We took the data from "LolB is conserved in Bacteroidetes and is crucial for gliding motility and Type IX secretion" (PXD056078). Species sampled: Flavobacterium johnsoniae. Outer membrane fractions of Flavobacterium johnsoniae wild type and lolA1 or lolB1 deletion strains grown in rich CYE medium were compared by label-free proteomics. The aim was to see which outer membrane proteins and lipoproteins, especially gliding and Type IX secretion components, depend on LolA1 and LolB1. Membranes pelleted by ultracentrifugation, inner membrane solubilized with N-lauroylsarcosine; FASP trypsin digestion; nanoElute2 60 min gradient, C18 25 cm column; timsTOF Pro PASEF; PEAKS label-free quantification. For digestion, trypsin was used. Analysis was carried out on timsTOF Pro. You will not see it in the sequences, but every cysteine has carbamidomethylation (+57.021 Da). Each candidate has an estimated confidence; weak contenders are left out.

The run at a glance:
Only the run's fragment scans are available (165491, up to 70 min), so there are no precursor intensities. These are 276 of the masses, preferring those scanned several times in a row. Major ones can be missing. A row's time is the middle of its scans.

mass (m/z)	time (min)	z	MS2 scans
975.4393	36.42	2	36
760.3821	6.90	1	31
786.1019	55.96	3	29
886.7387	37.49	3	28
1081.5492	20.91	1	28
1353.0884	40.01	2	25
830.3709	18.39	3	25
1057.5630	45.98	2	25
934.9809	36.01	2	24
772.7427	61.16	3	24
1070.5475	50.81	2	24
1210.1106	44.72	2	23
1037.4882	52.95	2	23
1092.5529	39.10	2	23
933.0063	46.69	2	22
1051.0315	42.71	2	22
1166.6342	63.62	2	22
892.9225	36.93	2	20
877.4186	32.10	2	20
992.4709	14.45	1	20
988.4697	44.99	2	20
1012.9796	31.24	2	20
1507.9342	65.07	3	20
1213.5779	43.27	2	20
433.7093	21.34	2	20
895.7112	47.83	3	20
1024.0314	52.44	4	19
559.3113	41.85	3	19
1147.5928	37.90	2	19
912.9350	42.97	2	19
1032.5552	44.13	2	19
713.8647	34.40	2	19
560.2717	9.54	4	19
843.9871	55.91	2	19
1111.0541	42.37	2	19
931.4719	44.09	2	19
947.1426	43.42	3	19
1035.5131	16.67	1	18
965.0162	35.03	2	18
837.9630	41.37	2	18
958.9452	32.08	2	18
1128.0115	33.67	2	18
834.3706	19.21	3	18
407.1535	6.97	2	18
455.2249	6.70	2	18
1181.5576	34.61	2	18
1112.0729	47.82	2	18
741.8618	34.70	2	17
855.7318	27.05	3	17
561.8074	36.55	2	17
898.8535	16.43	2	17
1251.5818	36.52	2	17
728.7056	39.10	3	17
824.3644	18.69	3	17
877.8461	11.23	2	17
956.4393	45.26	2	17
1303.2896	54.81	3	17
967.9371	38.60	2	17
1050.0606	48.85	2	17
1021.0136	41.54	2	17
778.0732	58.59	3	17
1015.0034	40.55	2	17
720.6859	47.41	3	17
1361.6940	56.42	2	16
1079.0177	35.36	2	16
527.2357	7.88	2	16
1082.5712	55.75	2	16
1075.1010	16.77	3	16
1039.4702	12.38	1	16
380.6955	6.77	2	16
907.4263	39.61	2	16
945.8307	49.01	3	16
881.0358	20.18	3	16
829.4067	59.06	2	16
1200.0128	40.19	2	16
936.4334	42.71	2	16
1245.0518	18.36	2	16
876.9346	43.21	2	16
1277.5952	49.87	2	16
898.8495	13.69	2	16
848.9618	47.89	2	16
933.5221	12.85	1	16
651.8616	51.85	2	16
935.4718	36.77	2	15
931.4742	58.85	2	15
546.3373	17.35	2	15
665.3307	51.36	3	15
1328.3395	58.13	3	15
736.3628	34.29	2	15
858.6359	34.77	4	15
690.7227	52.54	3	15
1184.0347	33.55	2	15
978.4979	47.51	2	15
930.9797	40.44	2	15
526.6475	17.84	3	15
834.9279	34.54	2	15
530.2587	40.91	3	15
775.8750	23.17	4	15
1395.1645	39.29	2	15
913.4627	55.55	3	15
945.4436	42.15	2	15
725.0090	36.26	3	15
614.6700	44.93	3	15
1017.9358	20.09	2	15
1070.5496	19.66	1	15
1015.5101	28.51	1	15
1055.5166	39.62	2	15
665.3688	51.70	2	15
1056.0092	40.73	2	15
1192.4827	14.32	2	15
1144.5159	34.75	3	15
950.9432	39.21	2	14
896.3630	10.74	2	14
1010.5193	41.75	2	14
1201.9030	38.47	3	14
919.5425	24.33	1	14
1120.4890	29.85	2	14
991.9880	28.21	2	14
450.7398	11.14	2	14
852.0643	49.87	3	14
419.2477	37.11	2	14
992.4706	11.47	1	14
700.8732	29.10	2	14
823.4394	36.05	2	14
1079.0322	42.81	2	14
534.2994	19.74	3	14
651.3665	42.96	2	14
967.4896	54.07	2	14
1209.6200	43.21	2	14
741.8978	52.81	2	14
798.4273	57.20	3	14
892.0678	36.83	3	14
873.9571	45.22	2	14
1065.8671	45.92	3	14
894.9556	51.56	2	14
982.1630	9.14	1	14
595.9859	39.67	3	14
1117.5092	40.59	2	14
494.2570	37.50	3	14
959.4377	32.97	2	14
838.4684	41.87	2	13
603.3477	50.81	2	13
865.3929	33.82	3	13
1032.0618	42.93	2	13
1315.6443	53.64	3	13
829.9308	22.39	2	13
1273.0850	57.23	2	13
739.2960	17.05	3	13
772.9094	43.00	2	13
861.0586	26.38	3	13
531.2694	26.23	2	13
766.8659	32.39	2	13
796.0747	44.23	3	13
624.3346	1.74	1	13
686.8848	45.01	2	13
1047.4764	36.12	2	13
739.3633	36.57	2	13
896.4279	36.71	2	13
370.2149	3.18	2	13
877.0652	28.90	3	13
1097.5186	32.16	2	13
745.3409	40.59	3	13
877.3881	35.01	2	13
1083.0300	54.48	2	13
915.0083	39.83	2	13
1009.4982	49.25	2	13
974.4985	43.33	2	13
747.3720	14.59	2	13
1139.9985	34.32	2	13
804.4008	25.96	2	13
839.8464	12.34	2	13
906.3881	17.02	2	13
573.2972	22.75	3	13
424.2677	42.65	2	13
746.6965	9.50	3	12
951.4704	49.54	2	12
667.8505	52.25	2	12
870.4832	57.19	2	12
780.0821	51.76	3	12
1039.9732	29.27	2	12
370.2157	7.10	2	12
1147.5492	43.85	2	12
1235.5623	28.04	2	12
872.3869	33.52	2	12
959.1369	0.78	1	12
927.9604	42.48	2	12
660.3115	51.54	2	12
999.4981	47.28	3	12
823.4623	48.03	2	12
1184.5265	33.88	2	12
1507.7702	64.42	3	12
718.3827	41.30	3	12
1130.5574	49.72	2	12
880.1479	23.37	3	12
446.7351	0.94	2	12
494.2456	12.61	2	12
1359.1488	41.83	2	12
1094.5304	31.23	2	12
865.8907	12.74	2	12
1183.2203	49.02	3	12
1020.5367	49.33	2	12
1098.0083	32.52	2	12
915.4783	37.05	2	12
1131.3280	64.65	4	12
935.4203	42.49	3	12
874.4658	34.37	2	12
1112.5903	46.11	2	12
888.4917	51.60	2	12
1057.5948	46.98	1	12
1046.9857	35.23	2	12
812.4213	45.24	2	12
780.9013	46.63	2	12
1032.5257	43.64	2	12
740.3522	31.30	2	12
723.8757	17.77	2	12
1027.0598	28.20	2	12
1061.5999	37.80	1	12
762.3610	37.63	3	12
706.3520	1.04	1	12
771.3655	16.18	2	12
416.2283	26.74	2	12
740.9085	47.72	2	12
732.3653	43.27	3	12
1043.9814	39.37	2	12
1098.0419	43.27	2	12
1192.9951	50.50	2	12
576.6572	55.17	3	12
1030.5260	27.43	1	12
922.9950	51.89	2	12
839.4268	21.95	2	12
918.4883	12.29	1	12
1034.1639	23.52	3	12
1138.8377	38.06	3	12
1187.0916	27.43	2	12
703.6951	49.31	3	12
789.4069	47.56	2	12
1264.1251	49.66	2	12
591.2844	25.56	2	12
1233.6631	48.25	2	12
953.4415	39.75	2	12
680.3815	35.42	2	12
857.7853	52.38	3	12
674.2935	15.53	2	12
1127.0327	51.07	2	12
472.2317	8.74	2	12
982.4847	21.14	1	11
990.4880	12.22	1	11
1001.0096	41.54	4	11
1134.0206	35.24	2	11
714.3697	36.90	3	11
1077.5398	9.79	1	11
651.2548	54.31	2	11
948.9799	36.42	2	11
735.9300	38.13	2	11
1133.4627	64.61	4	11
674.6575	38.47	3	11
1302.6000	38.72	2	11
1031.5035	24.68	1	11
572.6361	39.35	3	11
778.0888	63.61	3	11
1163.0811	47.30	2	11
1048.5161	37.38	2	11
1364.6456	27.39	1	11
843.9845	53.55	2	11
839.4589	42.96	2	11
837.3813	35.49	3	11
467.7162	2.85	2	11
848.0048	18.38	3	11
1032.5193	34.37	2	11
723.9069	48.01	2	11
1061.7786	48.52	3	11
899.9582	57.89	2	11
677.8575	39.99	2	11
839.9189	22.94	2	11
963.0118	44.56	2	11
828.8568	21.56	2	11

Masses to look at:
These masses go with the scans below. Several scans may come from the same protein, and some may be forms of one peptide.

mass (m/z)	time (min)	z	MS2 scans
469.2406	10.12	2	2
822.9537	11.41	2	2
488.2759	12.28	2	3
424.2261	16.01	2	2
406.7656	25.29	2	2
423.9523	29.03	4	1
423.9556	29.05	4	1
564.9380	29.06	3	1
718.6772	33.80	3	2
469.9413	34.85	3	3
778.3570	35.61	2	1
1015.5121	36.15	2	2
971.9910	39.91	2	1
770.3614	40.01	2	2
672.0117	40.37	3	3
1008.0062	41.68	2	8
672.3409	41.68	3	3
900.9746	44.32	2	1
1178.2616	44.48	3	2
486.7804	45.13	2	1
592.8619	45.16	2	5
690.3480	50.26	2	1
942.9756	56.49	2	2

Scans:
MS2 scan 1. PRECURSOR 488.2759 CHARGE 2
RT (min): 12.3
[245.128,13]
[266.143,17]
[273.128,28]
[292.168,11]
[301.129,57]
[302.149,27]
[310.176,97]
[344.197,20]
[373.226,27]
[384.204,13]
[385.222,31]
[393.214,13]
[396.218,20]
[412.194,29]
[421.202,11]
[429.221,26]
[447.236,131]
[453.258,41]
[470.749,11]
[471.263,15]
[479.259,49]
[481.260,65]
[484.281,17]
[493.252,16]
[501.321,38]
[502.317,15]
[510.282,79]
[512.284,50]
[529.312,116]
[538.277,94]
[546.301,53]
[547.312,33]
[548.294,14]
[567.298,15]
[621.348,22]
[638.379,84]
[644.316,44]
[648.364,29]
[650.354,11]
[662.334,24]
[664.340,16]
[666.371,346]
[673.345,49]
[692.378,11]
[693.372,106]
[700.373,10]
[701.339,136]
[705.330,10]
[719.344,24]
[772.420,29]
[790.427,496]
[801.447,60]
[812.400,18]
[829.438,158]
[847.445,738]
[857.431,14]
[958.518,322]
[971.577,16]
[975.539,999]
Peak assignments:
310.176  y2+ +YK
447.236  y3+ +H
546.301  y4+ +V
693.372  y5+ +F
790.427  y6+ +P
847.445  y7+ +G
529.312  b5+
666.371  b6+ +H
829.438  b7+ +Y
292.168  y2-H2O+
429.221  y3-H2O+
512.284  b5-NH3+
648.364  b6-H2O+
812.400  b7-NH3+
501.321  a5+
638.379  a6+
975.539  precursor+
245.128  PF internal
301.129  HY internal
302.149  GPF internal
344.197  PFV internal
384.204  FVH internal
644.316  PFVHY internal
Call: KGPFVHYK - 99%
Source protein: Small ribosomal subunit protein uS19 (rpsS, A5FMZ6)

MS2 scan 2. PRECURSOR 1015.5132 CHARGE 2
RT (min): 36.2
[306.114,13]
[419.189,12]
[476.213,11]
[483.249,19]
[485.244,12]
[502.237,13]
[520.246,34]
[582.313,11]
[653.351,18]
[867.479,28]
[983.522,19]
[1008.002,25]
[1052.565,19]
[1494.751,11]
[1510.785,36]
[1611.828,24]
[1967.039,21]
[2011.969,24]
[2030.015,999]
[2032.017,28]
Peak assignments:
483.249  y4+
582.313  y5+ +V
653.351  y6+ +A
867.479  y8+ +TI
1052.565  y10+ +GQ
1510.785  y14+
1611.828  y15+ +T
306.114  b3+ +ASM[Oxidation]
520.246  b5+ +IT
502.237  b5-H2O+
983.522  precursor-CH4SO++
2030.015  precursor+
Call: ASM[Oxidation]ITPDFVGQTIAVHNGR - 90%
Source protein: Small ribosomal subunit protein uS19 (rpsS, A5FMZ6)

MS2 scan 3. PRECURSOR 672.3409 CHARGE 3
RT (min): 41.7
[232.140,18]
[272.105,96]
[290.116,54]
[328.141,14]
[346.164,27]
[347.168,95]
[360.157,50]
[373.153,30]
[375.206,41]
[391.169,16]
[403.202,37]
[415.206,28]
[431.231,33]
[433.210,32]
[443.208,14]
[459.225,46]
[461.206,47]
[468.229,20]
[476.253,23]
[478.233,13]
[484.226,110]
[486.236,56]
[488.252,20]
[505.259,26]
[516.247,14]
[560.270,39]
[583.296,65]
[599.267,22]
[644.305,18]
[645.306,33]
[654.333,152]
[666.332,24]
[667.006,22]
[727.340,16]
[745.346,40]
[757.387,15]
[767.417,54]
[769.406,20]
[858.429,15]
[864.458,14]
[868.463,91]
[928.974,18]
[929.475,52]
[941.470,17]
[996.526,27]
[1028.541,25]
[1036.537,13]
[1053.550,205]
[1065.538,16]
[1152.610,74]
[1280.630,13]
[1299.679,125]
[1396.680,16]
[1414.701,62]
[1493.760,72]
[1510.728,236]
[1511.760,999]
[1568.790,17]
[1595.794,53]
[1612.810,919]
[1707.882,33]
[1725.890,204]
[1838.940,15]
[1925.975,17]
Peak assignments:
232.140  y2+ +GR
347.168  y3+ +N[Deamidated]
484.226  y4+ +H
583.296  y5+ +V
654.333  y6+ +A
767.417  y7+ +I
868.463  y8+ +T
996.526  y9+ +Q
1053.550  y10+ +G
1152.610  y11+ +V
1299.679  y12+ +F
1414.701  y13+ +D
1511.760  y14+ +P
1612.810  y15+ +T
1725.890  y16+ +I
928.974  y17++ +M
290.116  b3+ +ASM
403.202  b4+ +I
1493.760  y14-H2O+
1595.794  y15-NH3+
1707.882  y16-H2O+
1838.940  y17-H2O+
1925.975  y18-H2O+
272.105  b3-H2O+
486.236  b5-H2O+
375.206  a4+
666.332  precursor-H2O+++
360.157  PDF internal
433.210  SMIT internal
459.225  PDFV internal
461.206  TPDF internal
516.247  PDFVG internal
644.305  PDFVGQ internal
Call: ASMITPDFVGQTIAVHN[Deamidated]GR - 99%
Source protein: Small ribosomal subunit protein uS19 (rpsS, A5FMZ6)

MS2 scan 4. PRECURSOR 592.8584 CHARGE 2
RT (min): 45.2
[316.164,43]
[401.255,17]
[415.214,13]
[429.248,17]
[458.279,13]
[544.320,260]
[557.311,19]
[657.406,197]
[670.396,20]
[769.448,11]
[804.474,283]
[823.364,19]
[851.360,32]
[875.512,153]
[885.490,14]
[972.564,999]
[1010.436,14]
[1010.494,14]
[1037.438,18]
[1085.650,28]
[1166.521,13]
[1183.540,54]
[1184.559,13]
Peak assignments:
544.320  y5+
657.406  y6+ +I
804.474  y7+ +F
875.512  y8+ +A
972.564  y9+ +P
1085.650  y10+ +I
316.164  PAF internal
429.248  IPAF internal
Call: VIPAFIGQALR - 99%
Source protein: UDP-glucuronate decarboxylase (Fjoh_1037, A5FL45)

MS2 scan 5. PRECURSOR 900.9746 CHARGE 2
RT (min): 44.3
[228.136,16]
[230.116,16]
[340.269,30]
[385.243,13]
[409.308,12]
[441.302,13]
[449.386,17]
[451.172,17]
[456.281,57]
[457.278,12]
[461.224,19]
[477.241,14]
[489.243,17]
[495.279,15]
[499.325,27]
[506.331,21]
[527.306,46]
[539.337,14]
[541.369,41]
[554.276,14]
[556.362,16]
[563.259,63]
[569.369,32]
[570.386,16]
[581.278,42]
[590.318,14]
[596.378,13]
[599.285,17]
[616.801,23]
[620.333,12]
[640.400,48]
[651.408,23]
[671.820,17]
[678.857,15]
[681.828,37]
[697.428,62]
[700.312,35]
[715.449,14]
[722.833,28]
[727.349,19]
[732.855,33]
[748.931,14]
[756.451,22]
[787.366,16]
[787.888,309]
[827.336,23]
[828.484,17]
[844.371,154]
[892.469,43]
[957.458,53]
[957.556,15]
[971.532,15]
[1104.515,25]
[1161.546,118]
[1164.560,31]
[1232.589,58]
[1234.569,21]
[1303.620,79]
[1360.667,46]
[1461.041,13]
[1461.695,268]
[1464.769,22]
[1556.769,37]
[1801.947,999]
Peak assignments:
563.259  y4+
700.312  y5+ +H
787.366  y6+ +S
844.371  y7+ +G
957.458  y8+ +L
1104.515  y9+ +F
1161.546  y10+ +G
581.278  y10++
1232.589  y11+ +A
616.801  y11++
1303.620  y12+ +A
1360.667  y13+ +G
1461.695  y14+ +T
787.888  y15++ +I
441.302  b4+
569.369  b6+ +GA
640.400  b7+ +A
697.428  b8+ +G
827.336  y7-NH3+
671.820  y13-H2O++
722.833  y14-NH3++
1556.769  y15-H2O+
541.369  a6+
892.469  precursor-NH3++
385.243  LITG internal
Call: ILITGAAGFLGSHLCDR - 99%
Source protein: UDP-glucuronate decarboxylase (Fjoh_1037, A5FL45)

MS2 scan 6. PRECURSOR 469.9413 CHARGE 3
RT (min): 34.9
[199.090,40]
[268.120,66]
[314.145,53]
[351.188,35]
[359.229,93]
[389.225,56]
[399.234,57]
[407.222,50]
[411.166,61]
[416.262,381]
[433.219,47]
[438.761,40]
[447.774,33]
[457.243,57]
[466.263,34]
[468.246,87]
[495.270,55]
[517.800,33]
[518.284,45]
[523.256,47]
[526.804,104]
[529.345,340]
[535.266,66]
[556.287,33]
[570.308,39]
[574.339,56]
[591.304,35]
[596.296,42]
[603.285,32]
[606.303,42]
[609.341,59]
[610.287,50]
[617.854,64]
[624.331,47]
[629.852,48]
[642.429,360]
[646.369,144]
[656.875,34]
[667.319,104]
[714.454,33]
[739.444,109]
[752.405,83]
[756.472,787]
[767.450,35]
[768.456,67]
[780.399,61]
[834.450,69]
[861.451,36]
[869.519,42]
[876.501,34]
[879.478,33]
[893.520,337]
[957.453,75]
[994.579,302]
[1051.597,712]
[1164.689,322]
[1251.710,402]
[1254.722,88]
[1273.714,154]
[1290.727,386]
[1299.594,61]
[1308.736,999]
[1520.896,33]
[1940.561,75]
Peak assignments:
416.262  y4+
529.345  y5+ +L
642.429  y6+ +L
756.472  y7+ +N
893.520  y8+ +H
994.579  y9+ +T
1051.597  y10+ +G
1164.689  y11+ +L
1251.710  y12+ +S
1308.736  y13+ +G
879.478  b9+
399.234  y4-NH3+
739.444  y7-NH3+
876.501  y8-NH3+
438.761  y8-NH3++
574.339  y11-NH3++
617.854  y12-NH3++
1290.727  y13-H2O+
861.451  b9-H2O+
Call: VGSLGTHNLLGLAR - 99%
Source protein: UDP-glucuronate decarboxylase (Fjoh_1037, A5FL45)

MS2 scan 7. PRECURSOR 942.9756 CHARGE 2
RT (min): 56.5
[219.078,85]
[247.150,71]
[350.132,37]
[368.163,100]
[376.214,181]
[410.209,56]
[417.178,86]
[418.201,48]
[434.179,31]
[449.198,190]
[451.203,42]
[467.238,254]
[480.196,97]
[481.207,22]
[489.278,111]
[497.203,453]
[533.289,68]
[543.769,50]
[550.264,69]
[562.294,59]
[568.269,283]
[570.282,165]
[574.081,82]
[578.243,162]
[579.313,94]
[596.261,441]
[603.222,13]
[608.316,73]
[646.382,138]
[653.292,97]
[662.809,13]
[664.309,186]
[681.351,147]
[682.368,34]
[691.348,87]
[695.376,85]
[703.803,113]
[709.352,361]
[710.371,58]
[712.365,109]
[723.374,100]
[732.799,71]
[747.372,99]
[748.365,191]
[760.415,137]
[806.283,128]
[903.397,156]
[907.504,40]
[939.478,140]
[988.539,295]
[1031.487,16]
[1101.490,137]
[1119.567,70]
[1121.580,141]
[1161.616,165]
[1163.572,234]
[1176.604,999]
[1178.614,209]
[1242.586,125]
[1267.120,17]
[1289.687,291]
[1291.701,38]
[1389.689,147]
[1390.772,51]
Peak assignments:
533.289  y5+
646.382  y6+ +I
988.539  y9+ +DNL
1119.567  y10+ +M
1176.604  y11+ +G
1289.687  y12+ +I
350.132  b3+ +EGY
497.203  b4+ +F
596.261  b5+ +V
709.352  b6+ +I
691.348  b6-H2O+
748.365  b7-H2O+
410.209  YFV internal
417.178  IGMD internal
Call: EGYFVIGMDNLITGDLK - 98%
Source protein: UDP-glucuronate decarboxylase (Fjoh_1037, A5FL45)

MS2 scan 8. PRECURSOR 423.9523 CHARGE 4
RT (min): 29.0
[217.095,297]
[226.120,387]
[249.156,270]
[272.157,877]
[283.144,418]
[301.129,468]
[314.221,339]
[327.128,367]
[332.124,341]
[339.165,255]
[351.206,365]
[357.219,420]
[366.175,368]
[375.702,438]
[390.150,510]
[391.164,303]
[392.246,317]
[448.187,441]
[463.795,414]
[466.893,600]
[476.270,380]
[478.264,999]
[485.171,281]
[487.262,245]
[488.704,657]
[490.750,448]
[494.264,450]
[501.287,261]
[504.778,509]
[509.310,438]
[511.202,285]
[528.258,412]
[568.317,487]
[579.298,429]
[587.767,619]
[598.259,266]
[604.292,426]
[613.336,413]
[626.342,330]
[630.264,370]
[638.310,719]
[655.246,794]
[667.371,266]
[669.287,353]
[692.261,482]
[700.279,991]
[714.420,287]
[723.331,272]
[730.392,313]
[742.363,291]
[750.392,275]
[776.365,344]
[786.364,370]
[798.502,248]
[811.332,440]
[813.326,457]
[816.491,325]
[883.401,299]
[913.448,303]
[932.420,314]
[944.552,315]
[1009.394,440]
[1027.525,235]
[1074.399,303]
Peak assignments:
476.270  y4+
613.336  y5+ +H
750.392  y6+ +H
375.702  y6++
913.448  y7+ +Y
723.331  b11++
339.165  b3-H2O+
Call: LENFEFYHHDITK - 90%
Source protein: UDP-glucuronate decarboxylase (Fjoh_1037, A5FL45)

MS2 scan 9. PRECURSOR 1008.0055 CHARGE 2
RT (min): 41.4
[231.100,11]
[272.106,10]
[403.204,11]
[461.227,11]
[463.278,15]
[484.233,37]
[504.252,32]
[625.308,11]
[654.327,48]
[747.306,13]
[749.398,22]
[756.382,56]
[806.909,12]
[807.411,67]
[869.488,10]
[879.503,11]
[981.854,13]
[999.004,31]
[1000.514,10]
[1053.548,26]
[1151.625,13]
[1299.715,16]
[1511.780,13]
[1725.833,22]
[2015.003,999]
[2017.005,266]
Same neutral mass as scan 3, in a different charge state and at about the same time. Recurring here: scan 3's b4+, y4+, y6+, y10+ and y14+.
Peak assignments:
484.233  y4+
654.327  y6+ +AV
1053.548  y10+
1511.780  y14+
756.382  y14++
806.909  y15++ +T
403.204  b4+
504.252  b5+ +T
272.106  b3-H2O+
999.004  precursor-H2O++
2015.003  precursor+
Call: ASMITPDFVGQTIAVHN[Deamidated]GR - 80%
Source protein: Small ribosomal subunit protein uS19 (rpsS, A5FMZ6), if the peptide is right

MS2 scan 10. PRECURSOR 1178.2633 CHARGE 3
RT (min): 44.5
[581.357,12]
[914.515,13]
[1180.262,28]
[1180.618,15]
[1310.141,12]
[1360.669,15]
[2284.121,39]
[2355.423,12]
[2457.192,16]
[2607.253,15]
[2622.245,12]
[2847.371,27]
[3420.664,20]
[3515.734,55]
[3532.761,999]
Peak assignments:
2284.121  y20+
1310.141  y23++ +YGD
2847.371  y25+ +EV
914.515  b9+
581.357  b6-H2O+
3532.761  precursor+
Call: ILIASTSEVYGDPLVHPQTEEYYGNVNTIGPR - 60%
Source protein: UDP-glucuronate decarboxylase (Fjoh_1037, A5FL45), if the peptide is right

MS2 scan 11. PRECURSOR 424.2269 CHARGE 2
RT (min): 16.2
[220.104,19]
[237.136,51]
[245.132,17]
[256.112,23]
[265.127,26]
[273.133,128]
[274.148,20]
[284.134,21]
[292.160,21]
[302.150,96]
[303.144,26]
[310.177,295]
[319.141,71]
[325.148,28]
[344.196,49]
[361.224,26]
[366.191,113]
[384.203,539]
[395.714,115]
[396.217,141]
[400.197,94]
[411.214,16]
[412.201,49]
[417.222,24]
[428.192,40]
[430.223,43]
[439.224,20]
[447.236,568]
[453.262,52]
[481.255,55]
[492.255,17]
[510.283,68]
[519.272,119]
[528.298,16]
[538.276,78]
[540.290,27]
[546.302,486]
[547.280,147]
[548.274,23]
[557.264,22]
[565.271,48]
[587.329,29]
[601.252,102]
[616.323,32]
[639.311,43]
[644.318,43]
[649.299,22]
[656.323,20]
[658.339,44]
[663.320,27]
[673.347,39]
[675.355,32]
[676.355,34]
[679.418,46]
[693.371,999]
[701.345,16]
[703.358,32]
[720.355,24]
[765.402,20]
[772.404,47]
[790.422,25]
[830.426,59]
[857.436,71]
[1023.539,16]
Compared with scan 1, this peptide measures about 128.10 Da lighter. Shared peaks include that scan's y2+, y3+, y4+, y5+ and y6+. Moved by the same mass: scan 1's b6+ to 538.276 (b5+ here), b7+ to 701.345 (b6+ here).
Peak assignments:
310.177  y2+ +YK
447.236  y3+ +H
546.302  y4+ +V
693.371  y5+ +F
790.422  y6+ +P
395.714  y6++
302.150  b3+ +GPF
538.276  b5+ +VH
701.345  b6+ +Y
510.283  a5+
673.347  a6+
237.136  VH internal
344.196  PFV internal
384.203  FVH internal
400.197  VHY internal
481.255  PFVH internal
644.318  PFVHY internal
Call: GPFVHYK - 99%
Source protein: Small ribosomal subunit protein uS19 (rpsS, A5FMZ6)

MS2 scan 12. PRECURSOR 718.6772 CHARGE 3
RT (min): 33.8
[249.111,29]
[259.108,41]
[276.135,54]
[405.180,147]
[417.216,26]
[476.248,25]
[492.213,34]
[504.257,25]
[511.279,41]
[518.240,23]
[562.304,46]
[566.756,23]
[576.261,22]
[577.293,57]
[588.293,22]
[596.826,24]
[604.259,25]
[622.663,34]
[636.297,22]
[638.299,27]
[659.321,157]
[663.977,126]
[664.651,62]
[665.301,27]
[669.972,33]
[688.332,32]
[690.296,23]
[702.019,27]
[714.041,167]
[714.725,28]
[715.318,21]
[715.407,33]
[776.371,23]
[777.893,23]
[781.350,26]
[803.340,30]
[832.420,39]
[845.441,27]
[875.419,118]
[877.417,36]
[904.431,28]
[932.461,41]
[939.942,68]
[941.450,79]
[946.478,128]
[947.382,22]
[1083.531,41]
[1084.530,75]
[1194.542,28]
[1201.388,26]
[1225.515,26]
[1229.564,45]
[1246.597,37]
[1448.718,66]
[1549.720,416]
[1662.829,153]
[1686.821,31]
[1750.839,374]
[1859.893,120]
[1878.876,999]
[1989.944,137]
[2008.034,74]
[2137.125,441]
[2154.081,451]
Peak assignments:
845.441  y7+
946.478  y8+ +T
1083.531  y9+ +H
1246.597  y10+ +Y
659.321  y11++ +A
1549.720  y13+ +TM
1662.829  y14+ +I
276.135  b2+ +FQ
405.180  b3+ +E
492.213  b4+ +S
875.419  b15++
1878.876  b16+ +E
939.942  b16++
1229.564  y10-NH3+
1989.944  y17-NH3+
259.108  b2-NH3+
688.332  b6-H2O+
Call: FQESITMAYHTFHGVETR - 99%
Source protein: UDP-glucuronate decarboxylase (Fjoh_1037, A5FL45)

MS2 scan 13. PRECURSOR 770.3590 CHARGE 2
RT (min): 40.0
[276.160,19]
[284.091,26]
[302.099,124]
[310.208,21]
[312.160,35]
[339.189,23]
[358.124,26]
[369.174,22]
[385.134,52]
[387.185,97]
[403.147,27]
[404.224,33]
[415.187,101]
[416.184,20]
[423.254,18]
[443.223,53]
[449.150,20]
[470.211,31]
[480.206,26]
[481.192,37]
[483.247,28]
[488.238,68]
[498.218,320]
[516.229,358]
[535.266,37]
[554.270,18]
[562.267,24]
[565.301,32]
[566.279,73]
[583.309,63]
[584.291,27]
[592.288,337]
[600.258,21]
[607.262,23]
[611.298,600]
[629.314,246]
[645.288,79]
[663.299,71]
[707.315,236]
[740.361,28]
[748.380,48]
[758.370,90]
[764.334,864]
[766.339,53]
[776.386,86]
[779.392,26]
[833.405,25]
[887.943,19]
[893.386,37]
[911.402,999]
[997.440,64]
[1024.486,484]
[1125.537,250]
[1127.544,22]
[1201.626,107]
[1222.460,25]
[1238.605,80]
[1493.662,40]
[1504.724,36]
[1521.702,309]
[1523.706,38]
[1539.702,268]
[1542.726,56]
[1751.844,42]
Peak assignments:
404.224  y3+ +QTR
535.266  y4+ +M
592.288  y5+ +G
707.315  y6+ +D
764.334  y7+ +G
911.402  y8+ +F
1024.486  y9+ +I
1125.537  y10+ +T
1238.605  y11+ +L
302.099  b3+ +GED
415.187  b4+ +L
516.229  b5+ +T
629.314  b6+ +I
776.386  b7+ +F
833.405  b8+ +G
893.386  y8-H2O+
554.270  y10-H2O++
284.091  b3-H2O+
498.218  b5-H2O+
611.298  b6-H2O+
758.370  b7-H2O+
387.185  a4+
488.238  a5+
1539.702  precursor+
Call: GEDLTIFGDGMQTR - 99%
Source protein: UDP-glucuronate decarboxylase (Fjoh_1037, A5FL45)

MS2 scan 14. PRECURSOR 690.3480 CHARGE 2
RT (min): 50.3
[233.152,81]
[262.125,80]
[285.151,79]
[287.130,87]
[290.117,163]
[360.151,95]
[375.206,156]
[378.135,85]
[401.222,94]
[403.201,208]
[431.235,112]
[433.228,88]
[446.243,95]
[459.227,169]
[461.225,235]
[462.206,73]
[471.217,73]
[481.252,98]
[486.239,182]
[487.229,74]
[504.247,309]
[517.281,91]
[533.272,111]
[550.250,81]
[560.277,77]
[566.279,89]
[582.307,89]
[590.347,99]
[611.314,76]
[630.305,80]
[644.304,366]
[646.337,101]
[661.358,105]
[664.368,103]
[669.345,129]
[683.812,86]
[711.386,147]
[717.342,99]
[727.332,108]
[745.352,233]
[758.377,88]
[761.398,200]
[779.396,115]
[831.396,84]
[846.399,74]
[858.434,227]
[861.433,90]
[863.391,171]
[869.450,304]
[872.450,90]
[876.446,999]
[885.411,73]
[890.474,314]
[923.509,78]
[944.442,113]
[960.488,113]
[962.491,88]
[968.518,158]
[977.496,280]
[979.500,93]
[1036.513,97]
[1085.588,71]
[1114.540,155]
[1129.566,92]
Relative to scan 3, the neutral mass is about 635.32 Da lighter. The peaks in common include that scan's b3+ and b4+. Moved by the same mass: that scan's y12+ to 664.368 (y6+ here), y13+ to 779.396 (y7+ here), y14+ to 876.446 (y8+ here), y15+ to 977.496 (y9+ here).
Peak assignments:
233.152  y2+ +TI
664.368  y6+
779.396  y7+ +D
876.446  y8+ +P
977.496  y9+ +T
290.117  b3+ +ASM
403.201  b4+ +I
504.247  b5+ +T
863.391  b8+ +PDF
858.434  y8-H2O+
486.239  b5-H2O+
262.125  a3+
375.206  a4+
459.227  PDFV internal
644.304  PDFVGQ internal
Call: ASMITPDFVGQTI - 99%
Source protein: Small ribosomal subunit protein uS19 (rpsS, A5FMZ6)

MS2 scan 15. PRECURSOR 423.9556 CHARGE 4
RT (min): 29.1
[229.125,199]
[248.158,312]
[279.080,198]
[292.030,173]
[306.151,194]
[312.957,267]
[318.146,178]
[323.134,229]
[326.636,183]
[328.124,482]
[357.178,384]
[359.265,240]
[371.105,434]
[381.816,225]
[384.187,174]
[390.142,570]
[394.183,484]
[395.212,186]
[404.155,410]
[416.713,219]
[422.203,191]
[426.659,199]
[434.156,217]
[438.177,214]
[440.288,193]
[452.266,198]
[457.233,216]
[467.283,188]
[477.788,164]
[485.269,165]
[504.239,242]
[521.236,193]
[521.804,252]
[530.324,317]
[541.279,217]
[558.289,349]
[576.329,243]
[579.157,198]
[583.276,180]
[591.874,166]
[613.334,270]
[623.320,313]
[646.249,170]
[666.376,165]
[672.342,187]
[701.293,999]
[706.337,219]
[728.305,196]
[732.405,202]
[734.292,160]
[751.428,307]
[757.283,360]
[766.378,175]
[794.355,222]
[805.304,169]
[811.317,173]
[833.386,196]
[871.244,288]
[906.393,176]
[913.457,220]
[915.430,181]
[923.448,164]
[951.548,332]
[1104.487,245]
Peak assignments:
248.158  y2+ +TK
613.334  y5+ +HDI
913.457  y7+ +YH
457.233  y7++
357.178  b3+ +LEN
504.239  b4+ +F
Call: LENFEFYHHDITK - 90%
Source protein: UDP-glucuronate decarboxylase (Fjoh_1037, A5FL45)

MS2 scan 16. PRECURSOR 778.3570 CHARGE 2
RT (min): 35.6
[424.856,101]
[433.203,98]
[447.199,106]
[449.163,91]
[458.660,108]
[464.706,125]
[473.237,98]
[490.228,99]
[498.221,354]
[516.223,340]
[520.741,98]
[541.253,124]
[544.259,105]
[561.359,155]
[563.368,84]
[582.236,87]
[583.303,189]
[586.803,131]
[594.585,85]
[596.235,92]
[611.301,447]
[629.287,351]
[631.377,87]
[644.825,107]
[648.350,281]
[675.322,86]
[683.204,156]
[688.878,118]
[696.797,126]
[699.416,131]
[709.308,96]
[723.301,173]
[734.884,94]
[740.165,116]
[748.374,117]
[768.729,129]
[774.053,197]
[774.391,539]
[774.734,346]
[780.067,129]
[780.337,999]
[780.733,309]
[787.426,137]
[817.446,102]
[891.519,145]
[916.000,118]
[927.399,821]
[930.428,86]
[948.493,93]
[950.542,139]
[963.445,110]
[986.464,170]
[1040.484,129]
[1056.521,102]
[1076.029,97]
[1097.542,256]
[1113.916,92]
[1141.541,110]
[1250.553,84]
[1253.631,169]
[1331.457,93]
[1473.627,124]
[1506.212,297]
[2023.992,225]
Relative to scan 13, this peptide measures about 16.00 Da heavier. Recurring here: scan 13's b5+. Shifted by that mass: scan 13's y6+ to 723.301, y7+ to 780.337, y8+ to 927.399, y9+ to 1040.484, y10+ to 1141.541.
Peak assignments:
723.301  y6+
780.337  y7+ +G
927.399  y8+ +F
1040.484  y9+ +I
520.741  y9++
1141.541  y10+ +T
516.223  b5+
498.221  b5-H2O+
611.301  b6-H2O+
930.428  b9-H2O+
Call: GEDLTIFGDGM[Oxidation]QTR - 90%
Source protein: UDP-glucuronate decarboxylase (Fjoh_1037, A5FL45)

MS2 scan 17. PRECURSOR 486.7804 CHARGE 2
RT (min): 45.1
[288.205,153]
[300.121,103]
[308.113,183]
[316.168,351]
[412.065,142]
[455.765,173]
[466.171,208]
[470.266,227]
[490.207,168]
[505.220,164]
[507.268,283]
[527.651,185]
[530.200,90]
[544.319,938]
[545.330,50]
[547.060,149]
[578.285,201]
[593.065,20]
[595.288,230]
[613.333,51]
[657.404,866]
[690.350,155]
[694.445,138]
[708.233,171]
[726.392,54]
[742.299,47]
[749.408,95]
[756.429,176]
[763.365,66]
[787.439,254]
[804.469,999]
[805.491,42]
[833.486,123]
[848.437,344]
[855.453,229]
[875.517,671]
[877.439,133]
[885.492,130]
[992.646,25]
Relative to scan 4, this peptide measures about 212.16 Da lighter. Recurring here: scan 4's y5+, y6+, y7+ and y8+.
Peak assignments:
288.205  y2+ +LR
544.319  y5+ +GQA
657.404  y6+ +I
804.469  y7+ +F
875.517  y8+ +A
316.168  b3+ +PAF
470.266  y4-NH3+
787.439  y7-NH3+
Call: PAFIGQALR - 90%
Source protein: UDP-glucuronate decarboxylase (Fjoh_1037, A5FL45)

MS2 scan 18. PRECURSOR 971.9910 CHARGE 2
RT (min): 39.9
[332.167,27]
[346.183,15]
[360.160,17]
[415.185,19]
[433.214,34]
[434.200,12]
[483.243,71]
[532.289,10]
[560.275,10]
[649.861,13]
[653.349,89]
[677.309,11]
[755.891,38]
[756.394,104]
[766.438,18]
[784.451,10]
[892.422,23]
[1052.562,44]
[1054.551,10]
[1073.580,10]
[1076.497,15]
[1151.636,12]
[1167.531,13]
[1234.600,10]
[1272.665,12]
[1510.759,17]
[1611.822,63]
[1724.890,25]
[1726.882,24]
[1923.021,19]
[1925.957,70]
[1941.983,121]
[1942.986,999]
Relative to scan 2, the neutral mass is about 87.04 Da lighter. Shared peaks include scan 2's y4+, y6+, y10+, y14+ and y15+.
Peak assignments:
346.183  y3+ +NGR
483.243  y4+ +H
653.349  y6+ +AV
766.438  y7+ +I
1052.562  y10+ +GQT
1151.636  y11+ +V
649.861  y12++ +F
1510.759  y14+ +PD
755.891  y14++
1611.822  y15+ +T
1724.890  y16+ +I
332.167  b3+ +SMI
433.214  b4+ +T
1076.497  b10+
1942.986  precursor+
Call: SMITPDFVGQTIAVHNGR - 99%
Source protein: Small ribosomal subunit protein uS19 (rpsS, A5FMZ6)

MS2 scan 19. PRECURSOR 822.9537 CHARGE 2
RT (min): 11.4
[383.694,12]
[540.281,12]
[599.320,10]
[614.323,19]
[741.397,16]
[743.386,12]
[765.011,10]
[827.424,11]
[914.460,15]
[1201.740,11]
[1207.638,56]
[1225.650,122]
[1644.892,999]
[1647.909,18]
Peak assignments:
599.320  b5+
827.424  b7+ +VE
914.460  b8+ +S
741.397  b14-NH3++
1644.892  precursor+
Call: KVQENVESGKNSVVK - 60%
Source protein: Small ribosomal subunit protein uS19 (rpsS, A5FMZ6), if the peptide is right

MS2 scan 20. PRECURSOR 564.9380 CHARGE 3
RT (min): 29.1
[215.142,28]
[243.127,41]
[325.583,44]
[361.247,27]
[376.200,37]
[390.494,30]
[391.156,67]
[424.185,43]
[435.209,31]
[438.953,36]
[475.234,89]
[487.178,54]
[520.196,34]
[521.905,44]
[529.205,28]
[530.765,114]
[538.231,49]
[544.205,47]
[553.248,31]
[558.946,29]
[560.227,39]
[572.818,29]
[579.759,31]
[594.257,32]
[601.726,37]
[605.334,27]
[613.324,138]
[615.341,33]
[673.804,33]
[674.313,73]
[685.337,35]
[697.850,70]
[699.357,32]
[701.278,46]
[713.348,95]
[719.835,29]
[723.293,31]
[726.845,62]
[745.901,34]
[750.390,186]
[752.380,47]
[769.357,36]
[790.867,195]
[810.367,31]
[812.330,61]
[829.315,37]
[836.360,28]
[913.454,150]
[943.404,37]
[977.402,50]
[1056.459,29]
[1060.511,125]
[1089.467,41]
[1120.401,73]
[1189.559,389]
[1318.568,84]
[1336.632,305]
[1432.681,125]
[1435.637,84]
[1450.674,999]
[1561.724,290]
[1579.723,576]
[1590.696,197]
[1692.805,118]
Same neutral mass as scan 8, at another charge and at about the same time. The peaks in common include that scan's y5+, y6+ and y7+.
Peak assignments:
361.247  y3+ +ITK
613.324  y5+ +HD
750.390  y6+ +H
913.454  y7+ +Y
1060.511  y8+ +F
530.765  y8++
1189.559  y9+ +E
1336.632  y10+ +F
1450.674  y11+ +N
1579.723  y12+ +E
943.404  b7+
1432.681  y11-H2O+
1561.724  y12-H2O+
215.142  a2+
558.946  precursor-H2O+++
1692.805  precursor+
424.185  FEF internal
538.231  NFEF internal
Call: LENFEFYHHDITK - 99%
Source protein: UDP-glucuronate decarboxylase (Fjoh_1037, A5FL45)

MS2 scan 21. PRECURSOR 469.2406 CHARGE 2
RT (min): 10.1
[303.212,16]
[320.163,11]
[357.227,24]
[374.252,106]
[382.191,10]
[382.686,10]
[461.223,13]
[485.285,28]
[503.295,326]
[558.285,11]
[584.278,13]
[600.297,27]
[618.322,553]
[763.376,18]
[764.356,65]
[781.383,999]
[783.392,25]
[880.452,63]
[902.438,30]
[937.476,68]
Peak assignments:
303.212  y2+ +KR
374.252  y3+ +A
503.295  y4+ +E
618.322  y5+ +D
781.383  y6+ +Y
880.452  y7+ +V
320.163  b3+ +GVY
763.376  b7+
382.191  b7++
357.227  y3-NH3+
485.285  y4-H2O+
764.356  y6-NH3+
382.686  y6-NH3++
937.476  precursor+
Call: GVYDEAKR - 99%
Source protein: UDP-glucuronate decarboxylase (Fjoh_1037, A5FL45)

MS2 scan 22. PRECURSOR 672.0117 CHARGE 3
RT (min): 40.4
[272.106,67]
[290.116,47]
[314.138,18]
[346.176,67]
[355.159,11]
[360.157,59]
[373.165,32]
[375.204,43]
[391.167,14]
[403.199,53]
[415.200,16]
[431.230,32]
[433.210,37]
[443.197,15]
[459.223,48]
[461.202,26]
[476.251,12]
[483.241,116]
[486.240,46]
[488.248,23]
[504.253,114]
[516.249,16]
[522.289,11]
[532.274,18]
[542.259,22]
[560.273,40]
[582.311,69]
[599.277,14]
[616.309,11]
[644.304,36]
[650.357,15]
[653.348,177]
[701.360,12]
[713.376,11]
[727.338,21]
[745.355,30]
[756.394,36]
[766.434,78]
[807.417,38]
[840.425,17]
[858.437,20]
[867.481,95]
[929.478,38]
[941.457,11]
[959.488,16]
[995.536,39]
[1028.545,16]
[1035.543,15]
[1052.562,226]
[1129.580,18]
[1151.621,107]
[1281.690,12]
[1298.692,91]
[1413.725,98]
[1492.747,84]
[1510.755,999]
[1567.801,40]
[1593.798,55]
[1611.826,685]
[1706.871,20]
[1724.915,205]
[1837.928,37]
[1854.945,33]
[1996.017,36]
Against scan 3, the neutral mass is about 0.99 Da lighter. Shared peaks include scan 3's b3+ and b4+. Shifted by that mass: scan 3's y4+ to 483.241, y5+ to 582.311, y6+ to 653.348, y7+ to 766.434, y8+ to 867.481.
Peak assignments:
483.241  y4+
582.311  y5+ +V
653.348  y6+ +A
766.434  y7+ +I
867.481  y8+ +T
995.536  y9+ +Q
1052.562  y10+ +G
1151.621  y11+ +V
1298.692  y12+ +F
1413.725  y13+ +D
1510.755  y14+ +P
1611.826  y15+ +T
1724.915  y16+ +I
290.116  b3+ +ASM
403.199  b4+ +I
504.253  b5+ +T
375.204  y7-NH3++
1035.543  y10-NH3+
1281.690  y12-NH3+
1492.747  y14-H2O+
1593.798  y15-H2O+
1706.871  y16-H2O+
1837.928  y17-H2O+
272.106  b3-H2O+
486.240  b5-H2O+
476.251  a5+
360.157  PDF internal
433.210  SMIT internal
459.223  PDFV internal
461.202  TPDF internal
516.249  PDFVG internal
644.304  PDFVGQ internal
Call: ASMITPDFVGQTIAVHNGR - 99%
Source protein: Small ribosomal subunit protein uS19 (rpsS, A5FMZ6)

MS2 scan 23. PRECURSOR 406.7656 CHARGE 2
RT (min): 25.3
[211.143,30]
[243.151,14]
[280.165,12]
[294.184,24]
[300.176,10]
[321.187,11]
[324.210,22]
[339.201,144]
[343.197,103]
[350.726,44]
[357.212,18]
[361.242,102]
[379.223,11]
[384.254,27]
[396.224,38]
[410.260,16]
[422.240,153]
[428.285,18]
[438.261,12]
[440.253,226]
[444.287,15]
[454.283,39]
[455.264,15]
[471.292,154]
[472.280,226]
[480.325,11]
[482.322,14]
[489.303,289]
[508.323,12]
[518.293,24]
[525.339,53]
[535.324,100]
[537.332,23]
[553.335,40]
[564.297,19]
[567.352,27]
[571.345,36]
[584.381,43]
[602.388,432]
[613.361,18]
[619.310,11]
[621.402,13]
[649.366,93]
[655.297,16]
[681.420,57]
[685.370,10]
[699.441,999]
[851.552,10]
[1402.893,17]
Peak assignments:
361.242  y3+ +TLK
489.303  y4+ +Q
602.388  y5+ +I
699.441  y6+ +P
211.143  b2+ +IP
553.335  b5+ +IQT
471.292  y4-H2O+
472.280  y4-NH3+
584.381  y5-H2O+
535.324  b5-H2O+
525.339  a5+
339.201  PIQ internal
343.197  IQT internal
440.253  PIQT internal
Call: IPIQTLK - 99%
Source protein: UDP-glucuronate decarboxylase (Fjoh_1037, A5FL45)

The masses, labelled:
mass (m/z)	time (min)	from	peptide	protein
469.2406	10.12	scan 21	GVYDEAKR	UDP-glucuronate decarboxylase (A5FL45)
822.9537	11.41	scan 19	KVQENVESGKNSVVK (uncertain)	rpsS, if the peptide is right
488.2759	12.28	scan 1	KGPFVHYK	rpsS
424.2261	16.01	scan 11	GPFVHYK	rpsS
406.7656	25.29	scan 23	IPIQTLK	UDP-glucuronate decarboxylase (A5FL45)
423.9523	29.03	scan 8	LENFEFYHHDITK	UDP-glucuronate decarboxylase (A5FL45)
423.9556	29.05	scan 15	LENFEFYHHDITK	UDP-glucuronate decarboxylase (A5FL45)
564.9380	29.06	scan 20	LENFEFYHHDITK	UDP-glucuronate decarboxylase (A5FL45)
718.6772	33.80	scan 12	FQESITMAYHTFHGVETR	UDP-glucuronate decarboxylase (A5FL45)
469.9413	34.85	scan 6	VGSLGTHNLLGLAR	UDP-glucuronate decarboxylase (A5FL45)
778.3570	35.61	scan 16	GEDLTIFGDGM[Oxidation]QTR	UDP-glucuronate decarboxylase (A5FL45)
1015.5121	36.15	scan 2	ASM[Oxidation]ITPDFVGQTIAVHNGR	rpsS
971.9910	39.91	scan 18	SMITPDFVGQTIAVHNGR	rpsS
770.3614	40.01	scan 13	GEDLTIFGDGMQTR	UDP-glucuronate decarboxylase (A5FL45)
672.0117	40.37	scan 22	ASMITPDFVGQTIAVHNGR	rpsS
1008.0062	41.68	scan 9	ASMITPDFVGQTIAVHN[Deamidated]GR (uncertain)	rpsS, if the peptide is right
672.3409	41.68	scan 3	ASMITPDFVGQTIAVHN[Deamidated]GR	rpsS
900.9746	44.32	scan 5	ILITGAAGFLGSHLCDR	UDP-glucuronate decarboxylase (A5FL45)
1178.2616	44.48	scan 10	ILIASTSEVYGDPLVHPQTEEYYGNVNTIGPR (uncertain)	UDP-glucuronate decarboxylase (A5FL45), if the peptide is right
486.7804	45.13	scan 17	PAFIGQALR	UDP-glucuronate decarboxylase (A5FL45)
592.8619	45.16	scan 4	VIPAFIGQALR	UDP-glucuronate decarboxylase (A5FL45)
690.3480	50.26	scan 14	ASMITPDFVGQTI	rpsS
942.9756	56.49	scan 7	EGYFVIGMDNLITGDLK	UDP-glucuronate decarboxylase (A5FL45)

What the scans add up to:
- Scans 1, 2, 3, 11, 14, 18 and 22: 5 peptides of Small ribosomal subunit protein uS19 (rpsS, A5FMZ6). These scans cover residues 7-14 and 37-55 of its 92 residues. Scans 9 and 19 may belong here too.
- Scans 4, 5, 6, 7, 8, 12, 13, 15, 16, 17, 20, 21 and 23: 10 peptides of UDP-glucuronate decarboxylase (Fjoh_1037, A5FL45). These scans cover residues 4-20, 24-40, 48-60, 86-106, 144-169 and 188-212 of its 327 residues. Scan 10 may belong here too.